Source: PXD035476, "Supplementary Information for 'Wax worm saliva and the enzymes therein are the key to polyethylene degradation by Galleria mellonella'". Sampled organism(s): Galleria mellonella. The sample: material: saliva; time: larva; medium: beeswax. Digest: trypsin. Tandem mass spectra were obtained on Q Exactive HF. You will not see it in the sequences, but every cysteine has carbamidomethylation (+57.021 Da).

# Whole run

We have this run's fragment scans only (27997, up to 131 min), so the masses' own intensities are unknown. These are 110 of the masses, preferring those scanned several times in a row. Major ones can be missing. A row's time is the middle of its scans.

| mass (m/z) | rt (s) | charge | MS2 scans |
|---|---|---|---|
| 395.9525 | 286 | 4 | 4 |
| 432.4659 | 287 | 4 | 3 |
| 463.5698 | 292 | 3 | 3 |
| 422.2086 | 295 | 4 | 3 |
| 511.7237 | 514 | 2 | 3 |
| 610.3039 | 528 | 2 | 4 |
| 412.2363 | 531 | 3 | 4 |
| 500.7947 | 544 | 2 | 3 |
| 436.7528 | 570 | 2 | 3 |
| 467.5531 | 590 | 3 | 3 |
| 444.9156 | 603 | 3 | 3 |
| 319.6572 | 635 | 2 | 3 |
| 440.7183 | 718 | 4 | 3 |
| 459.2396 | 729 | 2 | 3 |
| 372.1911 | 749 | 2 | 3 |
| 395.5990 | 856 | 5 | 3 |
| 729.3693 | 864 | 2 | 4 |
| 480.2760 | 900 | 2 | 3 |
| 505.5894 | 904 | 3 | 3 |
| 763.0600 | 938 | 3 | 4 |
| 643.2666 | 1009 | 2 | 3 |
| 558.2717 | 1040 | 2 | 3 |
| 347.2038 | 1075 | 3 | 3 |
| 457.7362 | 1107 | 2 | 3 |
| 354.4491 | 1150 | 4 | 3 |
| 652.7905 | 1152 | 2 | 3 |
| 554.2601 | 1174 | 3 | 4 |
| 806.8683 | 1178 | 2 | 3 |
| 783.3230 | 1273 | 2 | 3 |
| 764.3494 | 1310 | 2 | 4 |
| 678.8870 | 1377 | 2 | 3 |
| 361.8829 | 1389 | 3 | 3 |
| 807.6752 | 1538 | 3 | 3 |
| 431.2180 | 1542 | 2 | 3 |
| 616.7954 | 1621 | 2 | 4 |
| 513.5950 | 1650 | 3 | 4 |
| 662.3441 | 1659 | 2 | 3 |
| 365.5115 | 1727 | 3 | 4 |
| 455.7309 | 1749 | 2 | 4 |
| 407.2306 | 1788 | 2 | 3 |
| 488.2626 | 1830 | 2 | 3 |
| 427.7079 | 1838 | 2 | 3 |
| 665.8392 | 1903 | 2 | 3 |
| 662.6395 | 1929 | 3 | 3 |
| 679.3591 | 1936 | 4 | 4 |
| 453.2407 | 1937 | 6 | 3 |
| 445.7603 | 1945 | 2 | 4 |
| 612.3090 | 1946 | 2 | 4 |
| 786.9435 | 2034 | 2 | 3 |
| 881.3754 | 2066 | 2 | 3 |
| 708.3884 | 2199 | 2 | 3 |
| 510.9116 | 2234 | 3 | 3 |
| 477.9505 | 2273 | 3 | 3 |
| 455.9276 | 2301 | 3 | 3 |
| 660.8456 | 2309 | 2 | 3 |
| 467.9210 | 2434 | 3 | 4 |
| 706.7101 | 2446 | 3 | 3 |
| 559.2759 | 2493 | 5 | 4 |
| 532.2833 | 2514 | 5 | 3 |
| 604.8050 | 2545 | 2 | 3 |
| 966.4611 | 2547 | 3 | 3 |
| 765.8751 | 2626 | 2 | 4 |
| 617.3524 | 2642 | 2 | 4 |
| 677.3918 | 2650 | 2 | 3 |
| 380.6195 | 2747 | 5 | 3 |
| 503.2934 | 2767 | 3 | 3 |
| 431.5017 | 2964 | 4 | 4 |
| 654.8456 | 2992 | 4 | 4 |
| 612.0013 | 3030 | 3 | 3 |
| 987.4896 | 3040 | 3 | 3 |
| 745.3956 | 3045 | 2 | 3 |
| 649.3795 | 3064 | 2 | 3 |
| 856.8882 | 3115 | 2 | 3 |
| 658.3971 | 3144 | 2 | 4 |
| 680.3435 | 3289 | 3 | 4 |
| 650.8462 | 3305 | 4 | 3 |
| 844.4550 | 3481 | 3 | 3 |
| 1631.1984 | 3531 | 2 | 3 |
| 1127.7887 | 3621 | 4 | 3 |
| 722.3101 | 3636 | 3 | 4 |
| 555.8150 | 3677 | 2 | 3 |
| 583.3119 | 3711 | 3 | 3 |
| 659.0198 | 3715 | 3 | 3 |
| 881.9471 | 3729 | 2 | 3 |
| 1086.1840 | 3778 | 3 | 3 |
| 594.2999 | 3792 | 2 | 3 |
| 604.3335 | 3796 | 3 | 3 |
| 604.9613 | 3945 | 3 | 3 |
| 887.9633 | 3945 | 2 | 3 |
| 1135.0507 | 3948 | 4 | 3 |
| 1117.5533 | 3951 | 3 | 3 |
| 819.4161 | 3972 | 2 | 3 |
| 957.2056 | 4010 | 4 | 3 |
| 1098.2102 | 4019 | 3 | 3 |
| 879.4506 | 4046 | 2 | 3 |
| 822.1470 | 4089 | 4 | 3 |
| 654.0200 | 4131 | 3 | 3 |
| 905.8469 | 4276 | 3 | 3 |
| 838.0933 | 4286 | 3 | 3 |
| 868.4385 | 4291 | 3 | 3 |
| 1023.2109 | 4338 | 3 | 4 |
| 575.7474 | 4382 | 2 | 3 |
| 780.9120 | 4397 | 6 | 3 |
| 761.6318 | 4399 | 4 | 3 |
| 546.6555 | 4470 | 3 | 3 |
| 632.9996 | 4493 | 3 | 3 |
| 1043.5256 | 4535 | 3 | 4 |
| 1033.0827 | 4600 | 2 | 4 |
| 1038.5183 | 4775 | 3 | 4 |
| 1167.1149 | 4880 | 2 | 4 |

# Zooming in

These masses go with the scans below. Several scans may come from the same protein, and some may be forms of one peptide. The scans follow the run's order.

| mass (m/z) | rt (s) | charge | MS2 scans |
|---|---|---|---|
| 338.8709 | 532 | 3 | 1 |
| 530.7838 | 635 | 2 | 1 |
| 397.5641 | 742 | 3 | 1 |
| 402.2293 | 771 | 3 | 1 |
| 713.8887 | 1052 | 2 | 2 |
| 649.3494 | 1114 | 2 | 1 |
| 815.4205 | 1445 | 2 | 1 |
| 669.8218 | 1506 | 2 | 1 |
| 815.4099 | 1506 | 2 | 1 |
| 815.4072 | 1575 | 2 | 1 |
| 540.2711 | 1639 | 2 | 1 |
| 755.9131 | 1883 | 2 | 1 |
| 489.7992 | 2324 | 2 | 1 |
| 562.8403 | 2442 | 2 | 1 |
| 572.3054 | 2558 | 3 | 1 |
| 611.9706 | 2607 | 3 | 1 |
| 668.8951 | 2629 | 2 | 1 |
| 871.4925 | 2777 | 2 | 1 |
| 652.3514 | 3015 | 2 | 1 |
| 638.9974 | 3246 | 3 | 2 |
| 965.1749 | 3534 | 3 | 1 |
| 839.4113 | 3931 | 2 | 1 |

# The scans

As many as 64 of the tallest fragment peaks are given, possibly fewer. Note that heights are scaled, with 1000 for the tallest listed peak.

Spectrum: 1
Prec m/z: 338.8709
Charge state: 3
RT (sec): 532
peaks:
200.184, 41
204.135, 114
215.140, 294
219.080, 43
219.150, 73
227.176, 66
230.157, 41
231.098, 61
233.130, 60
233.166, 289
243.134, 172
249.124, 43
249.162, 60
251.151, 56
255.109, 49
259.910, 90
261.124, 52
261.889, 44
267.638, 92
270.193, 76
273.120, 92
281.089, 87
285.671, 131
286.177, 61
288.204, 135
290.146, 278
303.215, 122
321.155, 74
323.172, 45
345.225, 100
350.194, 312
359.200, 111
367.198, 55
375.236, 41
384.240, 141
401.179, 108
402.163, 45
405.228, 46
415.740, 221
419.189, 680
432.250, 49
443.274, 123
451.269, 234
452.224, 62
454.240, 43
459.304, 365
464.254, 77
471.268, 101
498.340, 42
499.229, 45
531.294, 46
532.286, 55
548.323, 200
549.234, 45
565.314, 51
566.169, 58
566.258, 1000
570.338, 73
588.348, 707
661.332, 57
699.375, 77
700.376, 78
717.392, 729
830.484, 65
Top candidate: ALIEEGVKR
Confidence: confident, 99%
Matched peaks: y4++ (230.157), y5-H2O++ (285.671), y2 (303.215), y6-H2O++ (350.194), y6++ (359.200), y7++ (415.740), y4 (459.304), y5-H2O (570.338), y5 (588.348), y6-H2O (699.375), y6 (717.392), y7 (830.484)

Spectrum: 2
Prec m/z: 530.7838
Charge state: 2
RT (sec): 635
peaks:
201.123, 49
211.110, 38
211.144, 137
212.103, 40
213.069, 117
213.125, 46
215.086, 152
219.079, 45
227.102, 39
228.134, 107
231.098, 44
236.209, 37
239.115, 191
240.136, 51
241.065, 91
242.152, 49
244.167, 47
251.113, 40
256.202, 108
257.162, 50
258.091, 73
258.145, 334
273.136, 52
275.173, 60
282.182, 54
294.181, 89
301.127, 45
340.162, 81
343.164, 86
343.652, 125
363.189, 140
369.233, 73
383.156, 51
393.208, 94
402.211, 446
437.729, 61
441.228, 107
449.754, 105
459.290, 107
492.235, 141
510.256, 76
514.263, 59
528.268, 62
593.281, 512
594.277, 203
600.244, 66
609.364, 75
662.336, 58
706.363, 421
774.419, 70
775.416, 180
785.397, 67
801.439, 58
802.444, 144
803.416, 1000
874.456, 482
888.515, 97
Top candidate: SVAPLTESEK
Confidence: confident, 99%
Matched peaks: int(PL) (211.144), int(TE) (231.098), b3-H2O (240.136), b3 (258.145), int(APL) (282.182), y3 (363.189), y7-H2O++ (393.208), y7++ (402.211), y8++ (437.729), y4 (492.235), int(PLTES) (528.268), y5 (593.281), y6 (706.363), b8 (785.397), y7 (803.416), y8 (874.456)

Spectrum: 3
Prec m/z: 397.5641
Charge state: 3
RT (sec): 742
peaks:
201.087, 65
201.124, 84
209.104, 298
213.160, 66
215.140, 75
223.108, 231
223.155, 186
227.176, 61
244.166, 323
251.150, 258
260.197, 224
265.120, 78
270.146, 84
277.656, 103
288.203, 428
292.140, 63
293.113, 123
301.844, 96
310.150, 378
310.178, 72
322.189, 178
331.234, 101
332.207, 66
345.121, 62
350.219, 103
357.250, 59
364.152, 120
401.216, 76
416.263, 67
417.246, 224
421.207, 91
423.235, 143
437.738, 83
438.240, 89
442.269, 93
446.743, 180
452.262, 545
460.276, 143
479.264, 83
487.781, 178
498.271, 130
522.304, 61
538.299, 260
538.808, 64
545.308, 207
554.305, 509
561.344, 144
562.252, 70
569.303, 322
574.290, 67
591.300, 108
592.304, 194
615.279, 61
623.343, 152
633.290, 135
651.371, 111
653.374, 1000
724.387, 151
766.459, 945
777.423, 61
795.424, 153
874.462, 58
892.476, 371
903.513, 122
Top candidate: LGKPATYEAIK
Confidence: confident, 98%
Matched peaks: y2 (260.197), y3 (331.234), y8-H2O++ (437.738), y8-H2O++ iso1 (438.240), y4-H2O (442.269), y8++ (446.743), y4 (460.276), y5 (623.343), y6 (724.387), y7 (795.424), y8-H2O (874.462), y8 (892.476)

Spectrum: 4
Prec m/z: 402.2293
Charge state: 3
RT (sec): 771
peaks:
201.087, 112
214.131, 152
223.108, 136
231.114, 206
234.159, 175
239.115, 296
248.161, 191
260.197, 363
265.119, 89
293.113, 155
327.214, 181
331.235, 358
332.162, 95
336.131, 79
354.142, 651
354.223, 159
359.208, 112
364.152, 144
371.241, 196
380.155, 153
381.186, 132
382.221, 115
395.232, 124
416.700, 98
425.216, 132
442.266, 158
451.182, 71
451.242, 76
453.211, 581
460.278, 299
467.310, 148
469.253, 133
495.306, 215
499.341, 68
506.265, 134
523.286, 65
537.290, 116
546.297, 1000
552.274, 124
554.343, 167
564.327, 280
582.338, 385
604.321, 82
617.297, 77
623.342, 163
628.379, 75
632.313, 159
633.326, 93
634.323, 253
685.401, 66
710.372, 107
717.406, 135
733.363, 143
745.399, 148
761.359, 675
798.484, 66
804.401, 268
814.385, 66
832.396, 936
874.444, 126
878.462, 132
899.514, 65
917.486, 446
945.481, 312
Top candidate: LGRPASYEAIK
Confidence: confident, 99%
Matched peaks: y2 (260.197), b3 (327.214), y3 (331.235), int(YEA) (364.152), int(GRPA) (382.221), y4-H2O (442.266), int(ASYE) (451.182), y4 (460.278), a5 (467.310), b5 (495.306), y10-H2O++ (537.290), y10++ (546.297), a6 (554.343), b6-H2O (564.327), b6 (582.338), y5 (623.342), y6 (710.372), a7 (717.406), b7 (745.399), b8 (874.444), y8 (878.462), a9 (917.486), b9 (945.481)

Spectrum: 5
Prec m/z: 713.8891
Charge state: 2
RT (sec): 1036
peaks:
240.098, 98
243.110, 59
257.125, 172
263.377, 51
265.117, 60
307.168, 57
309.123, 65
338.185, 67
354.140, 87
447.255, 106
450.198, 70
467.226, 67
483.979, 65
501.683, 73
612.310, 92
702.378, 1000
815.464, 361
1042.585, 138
Top candidate: GAQQNIIPASTGAAK
Confidence: probable, 90%
Matched peaks: b3-NH3 (240.098), int(QN) (243.110), b3 (257.125), y5 (447.255), b6 (612.310), y8 (702.378), y9 (815.464), y11 (1042.585)

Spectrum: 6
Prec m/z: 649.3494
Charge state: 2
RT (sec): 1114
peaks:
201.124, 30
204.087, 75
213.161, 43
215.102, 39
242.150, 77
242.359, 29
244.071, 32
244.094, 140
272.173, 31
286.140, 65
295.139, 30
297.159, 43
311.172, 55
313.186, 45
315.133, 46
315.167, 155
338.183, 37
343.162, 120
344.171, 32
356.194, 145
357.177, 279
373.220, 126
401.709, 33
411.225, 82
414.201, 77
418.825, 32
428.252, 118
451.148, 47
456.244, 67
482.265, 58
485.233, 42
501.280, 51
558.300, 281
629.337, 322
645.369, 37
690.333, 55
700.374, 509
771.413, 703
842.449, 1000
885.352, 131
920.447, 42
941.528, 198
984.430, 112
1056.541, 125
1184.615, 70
Top candidate: LGADVAAAAGQPTR
Confidence: confident, 99%
Matched peaks: int(DV) (215.102), b3 (242.150), int(GAD) (244.094), int(ADV) (286.140), int(VAAA) (313.186), int(GADV) (343.162), y3-NH3 (356.194), b4 (357.177), y3 (373.220), a5 (428.252), b5 (456.244), y4 (501.280), y5 (558.300), y6 (629.337), y7 (700.374), y8 (771.413), y9 (842.449), y11 (1056.541)

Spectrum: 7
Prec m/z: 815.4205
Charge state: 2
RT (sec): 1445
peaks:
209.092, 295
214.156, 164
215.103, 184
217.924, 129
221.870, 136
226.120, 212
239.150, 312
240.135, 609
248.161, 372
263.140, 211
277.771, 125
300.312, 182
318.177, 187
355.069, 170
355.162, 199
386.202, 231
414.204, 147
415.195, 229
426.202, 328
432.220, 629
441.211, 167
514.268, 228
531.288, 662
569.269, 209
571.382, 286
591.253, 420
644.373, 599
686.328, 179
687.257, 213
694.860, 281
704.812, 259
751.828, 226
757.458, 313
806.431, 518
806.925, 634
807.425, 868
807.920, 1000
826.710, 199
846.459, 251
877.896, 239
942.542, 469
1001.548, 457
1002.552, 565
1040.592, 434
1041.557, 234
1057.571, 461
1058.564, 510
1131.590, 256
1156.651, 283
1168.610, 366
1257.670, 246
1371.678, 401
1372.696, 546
Top candidate: GTVDAQDGQLIVNGNK with an M+1 precursor
Confidence: confident, 99%
Matched peaks: b3-H2O (240.135), y3 (318.177), b4-H2O (355.162), y4-NH3 (415.195), b5-H2O (426.202), y4 (432.220), y5 (531.288), y6 (644.373), y7 (757.458), y9 (942.542), y10 (1057.571), y13 (1371.678)

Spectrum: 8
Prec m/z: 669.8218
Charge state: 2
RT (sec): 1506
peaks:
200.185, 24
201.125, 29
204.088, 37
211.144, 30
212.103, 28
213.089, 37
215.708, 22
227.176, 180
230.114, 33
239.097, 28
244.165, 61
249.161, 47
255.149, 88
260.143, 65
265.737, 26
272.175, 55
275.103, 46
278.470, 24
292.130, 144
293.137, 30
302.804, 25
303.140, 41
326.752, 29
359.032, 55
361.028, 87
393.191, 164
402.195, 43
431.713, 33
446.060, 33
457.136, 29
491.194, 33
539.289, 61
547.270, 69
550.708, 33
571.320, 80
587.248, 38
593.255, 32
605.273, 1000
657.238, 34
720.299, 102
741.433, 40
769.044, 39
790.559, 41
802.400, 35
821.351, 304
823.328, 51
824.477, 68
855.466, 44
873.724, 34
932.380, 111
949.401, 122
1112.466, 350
Top candidate: LIYQTDPDMSR
Confidence: confident, 99%
Matched peaks: int(QT-H2O) (212.103), int(DP) (213.089), b2 (227.176), int(QT) (230.114), int(YQ) (292.130), y5++ (303.140), y3 (393.191), y4-NH3 (491.194), y5 (605.273), y6 (720.299), y7 (821.351), y8-NH3 (932.380), y8 (949.401), y9 (1112.466)

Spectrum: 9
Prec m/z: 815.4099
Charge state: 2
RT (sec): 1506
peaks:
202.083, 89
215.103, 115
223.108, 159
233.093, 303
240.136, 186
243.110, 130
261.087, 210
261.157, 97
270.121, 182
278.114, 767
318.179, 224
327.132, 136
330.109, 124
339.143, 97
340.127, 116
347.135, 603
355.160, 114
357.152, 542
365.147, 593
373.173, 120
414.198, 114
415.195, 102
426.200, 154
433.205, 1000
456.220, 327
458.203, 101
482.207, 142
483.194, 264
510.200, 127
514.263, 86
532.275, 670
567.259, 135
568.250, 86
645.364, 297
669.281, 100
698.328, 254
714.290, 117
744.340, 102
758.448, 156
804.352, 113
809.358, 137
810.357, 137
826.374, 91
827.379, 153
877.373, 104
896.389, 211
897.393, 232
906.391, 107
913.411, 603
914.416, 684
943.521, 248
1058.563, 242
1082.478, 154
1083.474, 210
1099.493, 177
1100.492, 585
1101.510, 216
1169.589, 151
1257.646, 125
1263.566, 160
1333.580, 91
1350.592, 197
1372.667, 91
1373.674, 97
Top candidate: GTVDAQDGQLIVN(deam)GNK
Confidence: confident, 99%
Matched peaks: b3-H2O (240.136), y2 (261.157), y3 (318.179), b4-H2O (355.160), b4 (373.173), int(VDAQ) (414.198), y4-H2O (415.195), b5-H2O (426.200), y4 (433.205), y5 (532.275), y6 (645.364), b7-H2O (669.281), y7 (758.448), y9 (943.521), y11-NH3 (1169.589), y12 (1257.646), y13 (1372.667), y13 iso1 (1373.674)

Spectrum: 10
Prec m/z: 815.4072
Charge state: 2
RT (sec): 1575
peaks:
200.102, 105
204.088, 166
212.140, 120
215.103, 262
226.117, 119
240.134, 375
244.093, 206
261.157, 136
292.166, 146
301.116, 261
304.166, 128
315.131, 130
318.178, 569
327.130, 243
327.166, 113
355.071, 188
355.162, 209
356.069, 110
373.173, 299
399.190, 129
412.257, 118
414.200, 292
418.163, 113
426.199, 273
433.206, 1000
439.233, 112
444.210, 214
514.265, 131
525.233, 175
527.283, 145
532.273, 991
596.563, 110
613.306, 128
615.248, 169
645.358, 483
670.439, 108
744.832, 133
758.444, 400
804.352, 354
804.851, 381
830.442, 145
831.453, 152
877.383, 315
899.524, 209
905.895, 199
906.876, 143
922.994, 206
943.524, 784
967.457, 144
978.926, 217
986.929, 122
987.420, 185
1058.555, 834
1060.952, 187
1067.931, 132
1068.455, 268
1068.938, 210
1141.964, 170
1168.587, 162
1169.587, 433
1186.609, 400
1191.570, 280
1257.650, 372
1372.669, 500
Same precursor as scan 9. The peaks in common include that scan's y3, y4, y5, y6, y7, y9, y12 and y13.
Top candidate: GTVDAQDGQLIVN(deam)GNK
Confidence: confident, 99%
Matched peaks: int(AQ) (200.102), int(VD) (215.103), b3-H2O (240.134), int(QD) (244.093), y2 (261.157), int(QDG) (301.116), int(DAQ) (315.131), y3 (318.178), b4-H2O (355.162), b4 (373.173), int(GQLI) (412.257), int(VDAQ) (414.200), b5-H2O (426.199), y4 (433.206), b5 (444.210), y5 (532.273), y6 (645.358), y7 (758.444), y9 (943.524), b10-H2O (967.457), y10 (1058.555), y11-NH3 (1169.587), y11 (1186.609), y12 (1257.650), y13 (1372.669)

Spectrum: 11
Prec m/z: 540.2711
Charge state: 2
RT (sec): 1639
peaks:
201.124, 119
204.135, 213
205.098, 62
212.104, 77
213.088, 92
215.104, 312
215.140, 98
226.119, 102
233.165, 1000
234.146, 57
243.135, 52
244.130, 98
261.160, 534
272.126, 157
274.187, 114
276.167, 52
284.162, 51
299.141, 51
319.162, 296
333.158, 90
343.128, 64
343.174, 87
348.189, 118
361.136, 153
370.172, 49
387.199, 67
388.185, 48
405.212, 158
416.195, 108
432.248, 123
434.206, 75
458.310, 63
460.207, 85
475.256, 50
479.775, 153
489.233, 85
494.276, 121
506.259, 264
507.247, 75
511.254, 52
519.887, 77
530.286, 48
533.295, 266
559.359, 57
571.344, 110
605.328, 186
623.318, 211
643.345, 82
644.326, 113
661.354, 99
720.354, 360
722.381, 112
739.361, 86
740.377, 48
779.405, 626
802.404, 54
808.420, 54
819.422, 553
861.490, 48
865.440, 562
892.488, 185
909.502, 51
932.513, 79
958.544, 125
Top candidate: DVGFQTIDGK
Confidence: probable, 90%
Matched peaks: y2 (204.135), b2 (215.104), a3 (244.130), b3 (272.126), y3 (319.162), int(GFQ) (333.158), y4 (432.248), int(GFQT) (434.206), y5 (533.295), y6-H2O (643.345), y6-NH3 (644.326), y6 (661.354), y7 (808.420), y8 (865.440)

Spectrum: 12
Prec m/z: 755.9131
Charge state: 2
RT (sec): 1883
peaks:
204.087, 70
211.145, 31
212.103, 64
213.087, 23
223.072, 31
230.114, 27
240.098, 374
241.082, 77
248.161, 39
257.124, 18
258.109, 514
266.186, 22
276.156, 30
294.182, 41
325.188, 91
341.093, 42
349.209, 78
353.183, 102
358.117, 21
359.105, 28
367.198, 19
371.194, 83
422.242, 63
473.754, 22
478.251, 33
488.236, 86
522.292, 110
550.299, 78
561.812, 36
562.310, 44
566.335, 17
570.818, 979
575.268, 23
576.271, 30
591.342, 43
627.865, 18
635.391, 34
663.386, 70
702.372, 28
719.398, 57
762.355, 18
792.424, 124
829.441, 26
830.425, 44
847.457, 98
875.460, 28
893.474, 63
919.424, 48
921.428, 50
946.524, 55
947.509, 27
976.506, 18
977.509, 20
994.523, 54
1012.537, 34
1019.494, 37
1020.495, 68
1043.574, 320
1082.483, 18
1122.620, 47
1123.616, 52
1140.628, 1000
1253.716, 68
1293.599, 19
Top candidate: EQLPPVQQLETTK
Confidence: confident, 99%
Matched peaks: int(LP) (211.145), a2 (230.114), b2-H2O (240.098), b2-NH3 (241.082), y2 (248.161), int(QQ) (257.124), b2 (258.109), int(PPV) (294.182), int(PVQ) (325.188), y3 (349.209), b3-H2O (353.183), b3 (371.194), int(PPVQ) (422.242), y4 (478.251), y9++ (522.292), int(PPVQQ) (550.299), y10-H2O++ (561.812), y10-NH3++ (562.310), int(PVQQL) (566.335), y10++ (570.818), y5 (591.342), int(PPVQQL) (663.386), y6-NH3 (702.372), y6 (719.398), b7 (792.424), y7-H2O (829.441), y7-NH3 (830.425), y7 (847.457), y8 (946.524), y9 (1043.574), y10-H2O (1122.620), y10-H2O iso1 (1123.616), y10 (1140.628), y11 (1253.716)

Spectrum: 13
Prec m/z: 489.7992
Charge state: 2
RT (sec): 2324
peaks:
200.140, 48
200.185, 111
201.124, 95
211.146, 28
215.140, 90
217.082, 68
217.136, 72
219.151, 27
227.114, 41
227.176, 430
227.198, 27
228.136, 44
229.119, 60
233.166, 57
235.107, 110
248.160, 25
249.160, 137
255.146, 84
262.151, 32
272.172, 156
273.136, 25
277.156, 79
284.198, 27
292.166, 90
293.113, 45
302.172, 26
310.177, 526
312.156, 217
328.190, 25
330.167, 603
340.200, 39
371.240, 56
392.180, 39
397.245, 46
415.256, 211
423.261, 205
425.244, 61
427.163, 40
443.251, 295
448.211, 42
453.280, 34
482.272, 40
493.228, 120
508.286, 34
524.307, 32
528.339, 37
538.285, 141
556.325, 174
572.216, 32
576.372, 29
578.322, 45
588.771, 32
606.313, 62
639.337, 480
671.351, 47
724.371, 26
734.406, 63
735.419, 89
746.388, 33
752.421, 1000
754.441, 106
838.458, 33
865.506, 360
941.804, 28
Top candidate: ILITDIYK
Confidence: confident, 99%
Matched peaks: int(DI-CO) (201.124), int(IT) (215.140), int(TD) (217.082), b2 (227.176), int(DI) (229.119), int(IY-CO) (249.160), int(IY) (277.156), y2-H2O (292.166), y2 (310.177), int(ITD-H2O) (312.156), int(ITD) (330.167), int(DIY) (392.180), y3 (423.261), int(LITD) (443.251), int(TDIY) (493.228), y4 (538.285), y5 (639.337), y6-H2O (734.406), y6 (752.421), y7 (865.506)

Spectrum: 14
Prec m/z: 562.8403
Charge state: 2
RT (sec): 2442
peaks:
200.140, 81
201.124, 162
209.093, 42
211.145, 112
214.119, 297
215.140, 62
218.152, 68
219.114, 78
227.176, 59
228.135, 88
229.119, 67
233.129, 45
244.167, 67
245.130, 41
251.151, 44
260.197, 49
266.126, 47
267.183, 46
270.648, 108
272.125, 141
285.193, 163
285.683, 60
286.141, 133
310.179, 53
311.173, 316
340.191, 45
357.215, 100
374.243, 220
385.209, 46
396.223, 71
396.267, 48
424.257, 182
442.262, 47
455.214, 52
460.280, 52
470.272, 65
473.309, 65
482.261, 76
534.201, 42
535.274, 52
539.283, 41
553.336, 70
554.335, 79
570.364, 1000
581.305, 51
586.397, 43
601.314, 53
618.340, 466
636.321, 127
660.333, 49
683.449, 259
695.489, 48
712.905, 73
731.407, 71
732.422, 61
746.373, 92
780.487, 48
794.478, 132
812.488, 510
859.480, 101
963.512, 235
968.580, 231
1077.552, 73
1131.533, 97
Top candidate: GVGVELPVNLK
Confidence: confident, 99%
Matched peaks: int(NL-CO) (200.140), int(VE-CO) (201.124), int(LP) (211.145), b3 (214.119), int(NL) (228.135), int(VE) (229.119), y2 (260.197), y5++ (285.683), int(GVE) (286.141), int(PVN) (311.173), y3-NH3 (357.215), y3 (374.243), int(VGVE) (385.209), int(LPVN) (424.257), y4 (473.309), y5-NH3 (553.336), y5 (570.364), y6 (683.449), y7-H2O (794.478), y7 (812.488), y9 (968.580)

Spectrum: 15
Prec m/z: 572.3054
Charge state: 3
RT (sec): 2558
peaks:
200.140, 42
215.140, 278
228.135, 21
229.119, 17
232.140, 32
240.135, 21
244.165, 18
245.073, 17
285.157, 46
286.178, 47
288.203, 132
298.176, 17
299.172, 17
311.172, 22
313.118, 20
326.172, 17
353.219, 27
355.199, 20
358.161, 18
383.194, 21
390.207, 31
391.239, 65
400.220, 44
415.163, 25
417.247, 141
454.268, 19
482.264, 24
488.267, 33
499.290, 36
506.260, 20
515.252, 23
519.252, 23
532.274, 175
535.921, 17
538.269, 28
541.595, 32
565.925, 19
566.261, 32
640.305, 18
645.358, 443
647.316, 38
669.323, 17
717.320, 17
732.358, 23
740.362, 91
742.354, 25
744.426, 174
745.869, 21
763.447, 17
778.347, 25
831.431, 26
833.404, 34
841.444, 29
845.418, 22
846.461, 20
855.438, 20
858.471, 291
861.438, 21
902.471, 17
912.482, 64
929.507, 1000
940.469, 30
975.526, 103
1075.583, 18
Top candidate: EGGSIPVTITLQEASGR
Confidence: probable, 90%
Matched peaks: y2 (232.140), b4-H2O (313.118), y4 (390.207), y5 (519.252), y6 (647.316), y8 (861.438), y10 (1075.583)

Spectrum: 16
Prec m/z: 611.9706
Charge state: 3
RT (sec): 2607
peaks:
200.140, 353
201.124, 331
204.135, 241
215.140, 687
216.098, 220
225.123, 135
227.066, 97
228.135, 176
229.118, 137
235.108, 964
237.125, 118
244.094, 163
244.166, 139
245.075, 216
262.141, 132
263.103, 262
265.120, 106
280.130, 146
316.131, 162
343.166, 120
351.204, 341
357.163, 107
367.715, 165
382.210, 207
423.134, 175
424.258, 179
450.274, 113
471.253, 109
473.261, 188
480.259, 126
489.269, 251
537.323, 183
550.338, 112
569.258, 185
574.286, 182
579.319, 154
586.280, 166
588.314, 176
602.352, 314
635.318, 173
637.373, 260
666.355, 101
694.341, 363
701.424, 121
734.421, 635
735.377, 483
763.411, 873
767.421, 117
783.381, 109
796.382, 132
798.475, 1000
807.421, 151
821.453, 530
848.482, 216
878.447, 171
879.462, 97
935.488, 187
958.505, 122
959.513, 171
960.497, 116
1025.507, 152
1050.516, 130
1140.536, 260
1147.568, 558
Top candidate: SLYTNIDFDPEAYRK with an M+2 precursor
Confidence: probable, 90%
Matched peaks: b2 (201.124), y6++ (382.210), y5 (666.355), y6 (763.411), y7 (878.447), y8 (1025.507), y9 (1140.536)

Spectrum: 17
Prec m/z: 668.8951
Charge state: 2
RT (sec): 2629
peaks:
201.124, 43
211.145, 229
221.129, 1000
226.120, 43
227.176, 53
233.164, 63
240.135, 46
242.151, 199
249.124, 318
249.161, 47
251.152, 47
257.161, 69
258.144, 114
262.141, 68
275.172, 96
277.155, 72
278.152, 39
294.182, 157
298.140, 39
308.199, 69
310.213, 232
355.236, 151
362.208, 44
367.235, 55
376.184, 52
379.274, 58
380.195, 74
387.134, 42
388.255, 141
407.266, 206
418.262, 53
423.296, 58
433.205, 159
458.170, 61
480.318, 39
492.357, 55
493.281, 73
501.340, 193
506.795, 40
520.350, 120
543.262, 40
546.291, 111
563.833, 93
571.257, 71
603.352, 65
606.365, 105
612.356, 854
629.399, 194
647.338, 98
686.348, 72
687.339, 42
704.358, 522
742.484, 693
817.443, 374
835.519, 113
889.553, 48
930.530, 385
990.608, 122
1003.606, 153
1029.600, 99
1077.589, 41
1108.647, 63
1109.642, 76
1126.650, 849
Top candidate: LPPVLIGTLGNDK
Confidence: confident, 99%
Matched peaks: b2 (211.145), int(LI) (227.176), y2 (262.141), int(PPV) (294.182), b3 (308.199), int(PVL) (310.213), y3 (376.184), a4 (379.274), b4 (407.266), int(PVLI) (423.296), y4 (433.205), int(PVLIG) (480.318), a5 (492.357), b5 (520.350), y5 (546.291), y11++ (563.833), y12-H2O++ (603.352), y12++ (612.356), y6 (647.338), y7-H2O (686.348), y7-NH3 (687.339), y7 (704.358), y8 (817.443), y9 (930.530), y10 (1029.600), y11-H2O (1108.647), y11-H2O iso1 (1109.642), y11 (1126.650)

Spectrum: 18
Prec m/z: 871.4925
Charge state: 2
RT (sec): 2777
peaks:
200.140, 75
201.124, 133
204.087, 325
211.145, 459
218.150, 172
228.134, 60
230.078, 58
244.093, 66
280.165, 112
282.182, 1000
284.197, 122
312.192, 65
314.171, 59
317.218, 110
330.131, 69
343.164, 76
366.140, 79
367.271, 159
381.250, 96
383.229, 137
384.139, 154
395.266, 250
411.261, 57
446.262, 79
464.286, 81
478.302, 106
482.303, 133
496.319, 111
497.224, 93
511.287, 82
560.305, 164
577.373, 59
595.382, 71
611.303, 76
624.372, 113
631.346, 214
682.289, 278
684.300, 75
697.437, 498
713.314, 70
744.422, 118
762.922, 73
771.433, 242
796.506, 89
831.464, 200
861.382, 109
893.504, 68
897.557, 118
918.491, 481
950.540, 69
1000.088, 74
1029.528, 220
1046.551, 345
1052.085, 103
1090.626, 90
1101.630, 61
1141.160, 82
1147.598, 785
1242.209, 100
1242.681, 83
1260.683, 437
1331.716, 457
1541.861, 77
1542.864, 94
Top candidate: VTPLALTQSSLANEVAK
Confidence: confident, 99%
Matched peaks: y2-H2O (200.140), b2 (201.124), int(PL) (211.145), y2 (218.150), int(NE) (244.093), b3-H2O (280.165), int(PLA) (282.182), int(TPL) (312.192), y3 (317.218), int(NEV) (343.164), int(TPLA) (383.229), int(PLAL) (395.266), b4 (411.261), y4 (446.262), b5-H2O (464.286), b5 (482.303), y5 (560.305), b6-H2O (577.373), b6 (595.382), int(PLALTQ) (624.372), y6 (631.346), y7 (744.422), y15-NH3++ (762.922), y15++ (771.433), y8 (831.464), b9-H2O (893.504), y9 (918.491), y10-NH3 (1029.528), y10 (1046.551), y11 (1147.598), y12-H2O (1242.681), y12 (1260.683), y13 (1331.716), y15 (1541.861), y15 iso1 (1542.864)

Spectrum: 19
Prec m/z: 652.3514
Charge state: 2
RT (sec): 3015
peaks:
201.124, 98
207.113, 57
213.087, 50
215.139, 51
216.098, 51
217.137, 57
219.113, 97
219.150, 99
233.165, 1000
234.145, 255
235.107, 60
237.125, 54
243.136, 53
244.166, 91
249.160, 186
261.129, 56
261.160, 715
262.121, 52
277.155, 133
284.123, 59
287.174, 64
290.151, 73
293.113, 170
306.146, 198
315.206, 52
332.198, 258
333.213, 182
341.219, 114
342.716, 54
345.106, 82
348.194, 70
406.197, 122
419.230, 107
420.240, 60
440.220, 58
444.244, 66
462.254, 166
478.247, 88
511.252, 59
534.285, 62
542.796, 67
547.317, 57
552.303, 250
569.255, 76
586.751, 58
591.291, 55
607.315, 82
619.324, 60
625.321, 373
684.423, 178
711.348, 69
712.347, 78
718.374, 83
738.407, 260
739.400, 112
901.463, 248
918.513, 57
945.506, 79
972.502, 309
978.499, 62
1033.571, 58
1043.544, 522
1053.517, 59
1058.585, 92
Top candidate: LFAAYLYEVSK
Confidence: confident, 99%
Matched peaks: int(AY-CO) (207.113), int(FA) (219.113), a2 (233.165), y2 (234.145), int(AY) (235.107), int(YL-CO) (249.160), b2 (261.160), int(YL) (277.155), int(FAA) (290.151), int(YE) (293.113), int(AAY) (306.146), y3-H2O (315.206), b3 (332.198), y3 (333.213), int(AYL) (348.194), int(LYE) (406.197), int(AAYL) (419.230), int(YLY) (440.220), y4-H2O (444.244), y4 (462.254), y8-NH3++ (478.247), int(AYLY) (511.252), y5-H2O (607.315), y5 (625.321), y6 (738.407), y7 (901.463), y8 (972.502), y9 (1043.544)

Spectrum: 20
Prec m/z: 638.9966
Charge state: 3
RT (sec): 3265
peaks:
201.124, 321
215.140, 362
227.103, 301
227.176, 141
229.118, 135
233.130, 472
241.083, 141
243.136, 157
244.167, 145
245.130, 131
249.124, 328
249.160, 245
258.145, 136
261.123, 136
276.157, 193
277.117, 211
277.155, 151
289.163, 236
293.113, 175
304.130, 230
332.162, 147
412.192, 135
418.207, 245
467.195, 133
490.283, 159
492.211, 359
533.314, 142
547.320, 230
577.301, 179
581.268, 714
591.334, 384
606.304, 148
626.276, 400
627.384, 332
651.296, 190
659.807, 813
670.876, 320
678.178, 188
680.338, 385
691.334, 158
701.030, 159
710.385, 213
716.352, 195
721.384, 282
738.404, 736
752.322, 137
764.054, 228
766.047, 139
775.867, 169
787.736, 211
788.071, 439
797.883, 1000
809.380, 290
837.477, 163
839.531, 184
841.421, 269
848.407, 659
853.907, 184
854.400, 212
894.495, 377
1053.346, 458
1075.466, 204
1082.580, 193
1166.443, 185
Top candidate: AGAEYIVESTGVFTTIEK
Confidence: confident, 99%
Matched peaks: y2-H2O (258.145), y2 (276.157), y4 (490.283), b5 (492.211), y5 (591.334), y11++ (606.304), y6-NH3 (721.384), y6 (738.404), y7 (837.477), y8 (894.495), y10 (1082.580)

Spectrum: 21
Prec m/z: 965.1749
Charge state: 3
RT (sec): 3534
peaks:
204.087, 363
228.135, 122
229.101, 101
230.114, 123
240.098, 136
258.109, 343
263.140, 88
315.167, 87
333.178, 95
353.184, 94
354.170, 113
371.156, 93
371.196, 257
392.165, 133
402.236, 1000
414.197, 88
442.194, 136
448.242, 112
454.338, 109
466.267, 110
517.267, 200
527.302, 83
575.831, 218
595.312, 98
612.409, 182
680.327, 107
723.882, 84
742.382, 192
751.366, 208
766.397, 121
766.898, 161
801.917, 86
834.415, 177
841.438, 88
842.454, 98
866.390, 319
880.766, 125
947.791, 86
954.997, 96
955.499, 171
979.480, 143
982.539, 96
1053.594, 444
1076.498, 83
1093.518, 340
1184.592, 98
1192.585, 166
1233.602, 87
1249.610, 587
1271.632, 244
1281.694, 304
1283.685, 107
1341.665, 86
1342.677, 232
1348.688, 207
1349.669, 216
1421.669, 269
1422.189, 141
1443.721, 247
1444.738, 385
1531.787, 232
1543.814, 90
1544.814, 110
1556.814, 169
Top candidate: KVIISAPSADAPM(ox)FVVGVNLDAYDPSAK with an M+2 precursor
Confidence: confident, 99%
Matched peaks: int(NL) (228.135), int(ADA) (258.109), int(PSAD) (371.156), int(PM(ox)F) (392.165), y4 (402.236), int(NLDA) (414.197), int(PSADA) (442.194), b4 (454.338), y5 (517.267), b11++ (527.302), b12++ (575.831), b6 (612.409), y6 (680.327), y7 (751.366), y8 (866.390), y9 (979.480), b11 (1053.594), y10-NH3 (1076.498), y10 (1093.518), y11 (1192.585), y12 (1249.610), y13 (1348.688), b14 (1444.738), b15 (1543.814), b15 iso1 (1544.814)

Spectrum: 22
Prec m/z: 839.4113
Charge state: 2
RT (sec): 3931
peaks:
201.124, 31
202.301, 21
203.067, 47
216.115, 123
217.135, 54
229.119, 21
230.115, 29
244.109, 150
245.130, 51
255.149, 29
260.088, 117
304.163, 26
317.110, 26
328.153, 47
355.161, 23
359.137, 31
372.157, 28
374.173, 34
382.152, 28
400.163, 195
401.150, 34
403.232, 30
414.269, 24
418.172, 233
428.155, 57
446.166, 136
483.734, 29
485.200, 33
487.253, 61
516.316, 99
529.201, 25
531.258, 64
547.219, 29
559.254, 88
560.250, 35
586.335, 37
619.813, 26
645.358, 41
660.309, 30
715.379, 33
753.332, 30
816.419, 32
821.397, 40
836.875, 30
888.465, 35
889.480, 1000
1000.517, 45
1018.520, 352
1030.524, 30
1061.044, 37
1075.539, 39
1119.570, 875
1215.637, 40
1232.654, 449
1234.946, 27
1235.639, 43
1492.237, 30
Top candidate: SDGWLTEPFELVER
Confidence: confident, 99%
Matched peaks: int(VE-CO) (201.124), b2 (203.067), int(GW-CO) (216.115), int(PF-CO) (217.135), int(VE) (229.119), int(GW) (244.109), int(PF) (245.130), b3 (260.088), y2 (304.163), int(TEP) (328.153), int(DGW) (359.137), int(EPF) (374.173), y3 (403.232), a4 (418.172), b4-H2O (428.155), b4 (446.166), int(PFEL) (487.253), y4 (516.316), a5 (531.258), b5 (559.254), y5 (645.358), y7 (889.480), y8-H2O (1000.517), y8 (1018.520), y9 (1119.570), y10-NH3 (1215.637), y10 (1232.654)

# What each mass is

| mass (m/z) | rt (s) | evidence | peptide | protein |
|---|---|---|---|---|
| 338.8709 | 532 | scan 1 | ALIEEGVKR | pgrp |
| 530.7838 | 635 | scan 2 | SVAPLTESEK | Cytosolic non-specific dipeptidase (A0ABM3MRE5) |
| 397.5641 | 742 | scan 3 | LGKPATYEAIK | a variant or close relative of Glyceraldehyde-3-phosphate dehydrogenase (A0A6J1WMI2) |
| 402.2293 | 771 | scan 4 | LGRPASYEAIK | Glyceraldehyde-3-phosphate dehydrogenase (A0A6J1WMI2) |
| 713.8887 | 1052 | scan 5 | GAQQNIIPASTGAAK | Glyceraldehyde-3-phosphate dehydrogenase (A0A6J1WMI2) |
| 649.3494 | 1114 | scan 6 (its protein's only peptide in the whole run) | LGADVAAAAGQPTR | Very long-chain specific acyl-CoA dehydrogenase, mitochondrial (A0ABM3MBQ9) (rests on one peptide) |
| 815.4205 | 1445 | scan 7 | GTVDAQDGQLIVNGNK with an M+1 precursor | Glyceraldehyde-3-phosphate dehydrogenase (A0A6J1WMI2) |
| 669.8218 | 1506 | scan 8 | LIYQTDPDMSR | Cytosolic non-specific dipeptidase (A0ABM3MRE5) |
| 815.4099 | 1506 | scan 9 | GTVDAQDGQLIVN(deam)GNK | Glyceraldehyde-3-phosphate dehydrogenase (A0A6J1WMI2) |
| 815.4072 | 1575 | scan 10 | GTVDAQDGQLIVN(deam)GNK | Glyceraldehyde-3-phosphate dehydrogenase (A0A6J1WMI2) |
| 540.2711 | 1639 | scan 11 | DVGFQTIDGK | Cytosolic non-specific dipeptidase (A0ABM3MRE5) |
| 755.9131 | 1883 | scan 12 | EQLPPVQQLETTK | pgrp |
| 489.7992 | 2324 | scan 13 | ILITDIYK | Cytosolic non-specific dipeptidase (A0ABM3MRE5) |
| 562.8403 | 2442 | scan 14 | GVGVELPVNLK | Cytosolic non-specific dipeptidase (A0ABM3MRE5) |
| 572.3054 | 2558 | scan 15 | EGGSIPVTITLQEASGR | Cytosolic non-specific dipeptidase (A0ABM3MRE5) |
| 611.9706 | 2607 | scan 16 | SLYTNIDFDPEAYRK with an M+2 precursor | Cytosolic non-specific dipeptidase (A0ABM3MRE5) |
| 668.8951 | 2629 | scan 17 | LPPVLIGTLGNDK | Cytosolic non-specific dipeptidase (A0ABM3MRE5) |
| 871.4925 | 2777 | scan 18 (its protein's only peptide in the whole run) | VTPLALTQSSLANEVAK | Probable elongation factor 1-delta isoform X1 (A0A6J1WZY9) (rests on one peptide) |
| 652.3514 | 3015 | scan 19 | LFAAYLYEVSK | Cytosolic non-specific dipeptidase (A0ABM3MRE5) |
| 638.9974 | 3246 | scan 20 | AGAEYIVESTGVFTTIEK | a variant or close relative of Glyceraldehyde-3-phosphate dehydrogenase (A0A6J1WMI2) |
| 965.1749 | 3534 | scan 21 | KVIISAPSADAPM(ox)FVVGVNLDAYDPSAK with an M+2 precursor | Glyceraldehyde-3-phosphate dehydrogenase (A0A6J1WMI2) |
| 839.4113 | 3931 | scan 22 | SDGWLTEPFELVER | Cytosolic non-specific dipeptidase (A0ABM3MRE5) |

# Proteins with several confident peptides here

- Scans 1 and 12: 2 peptides of Peptidoglycan-recognition protein (pgrp, M1FW43). These scans cover residues 141-162 of its 211 residues.
- Scans 2, 8, 11, 13, 14, 15, 16, 17, 19 and 22: 10 peptides of Cytosolic non-specific dipeptidase (LOC113522953, A0ABM3MRE5). These scans cover residues 111-120, 124-136, 155-168, 196-206, 306-338, 452-479 and 511-521 of its 524 residues.
- Scans 3, 4, 5, 7, 9, 10, 20 and 21: 6 peptides of Glyceraldehyde-3-phosphate dehydrogenase (LOC113516031, A0A6J1WMI2) or of its close relatives.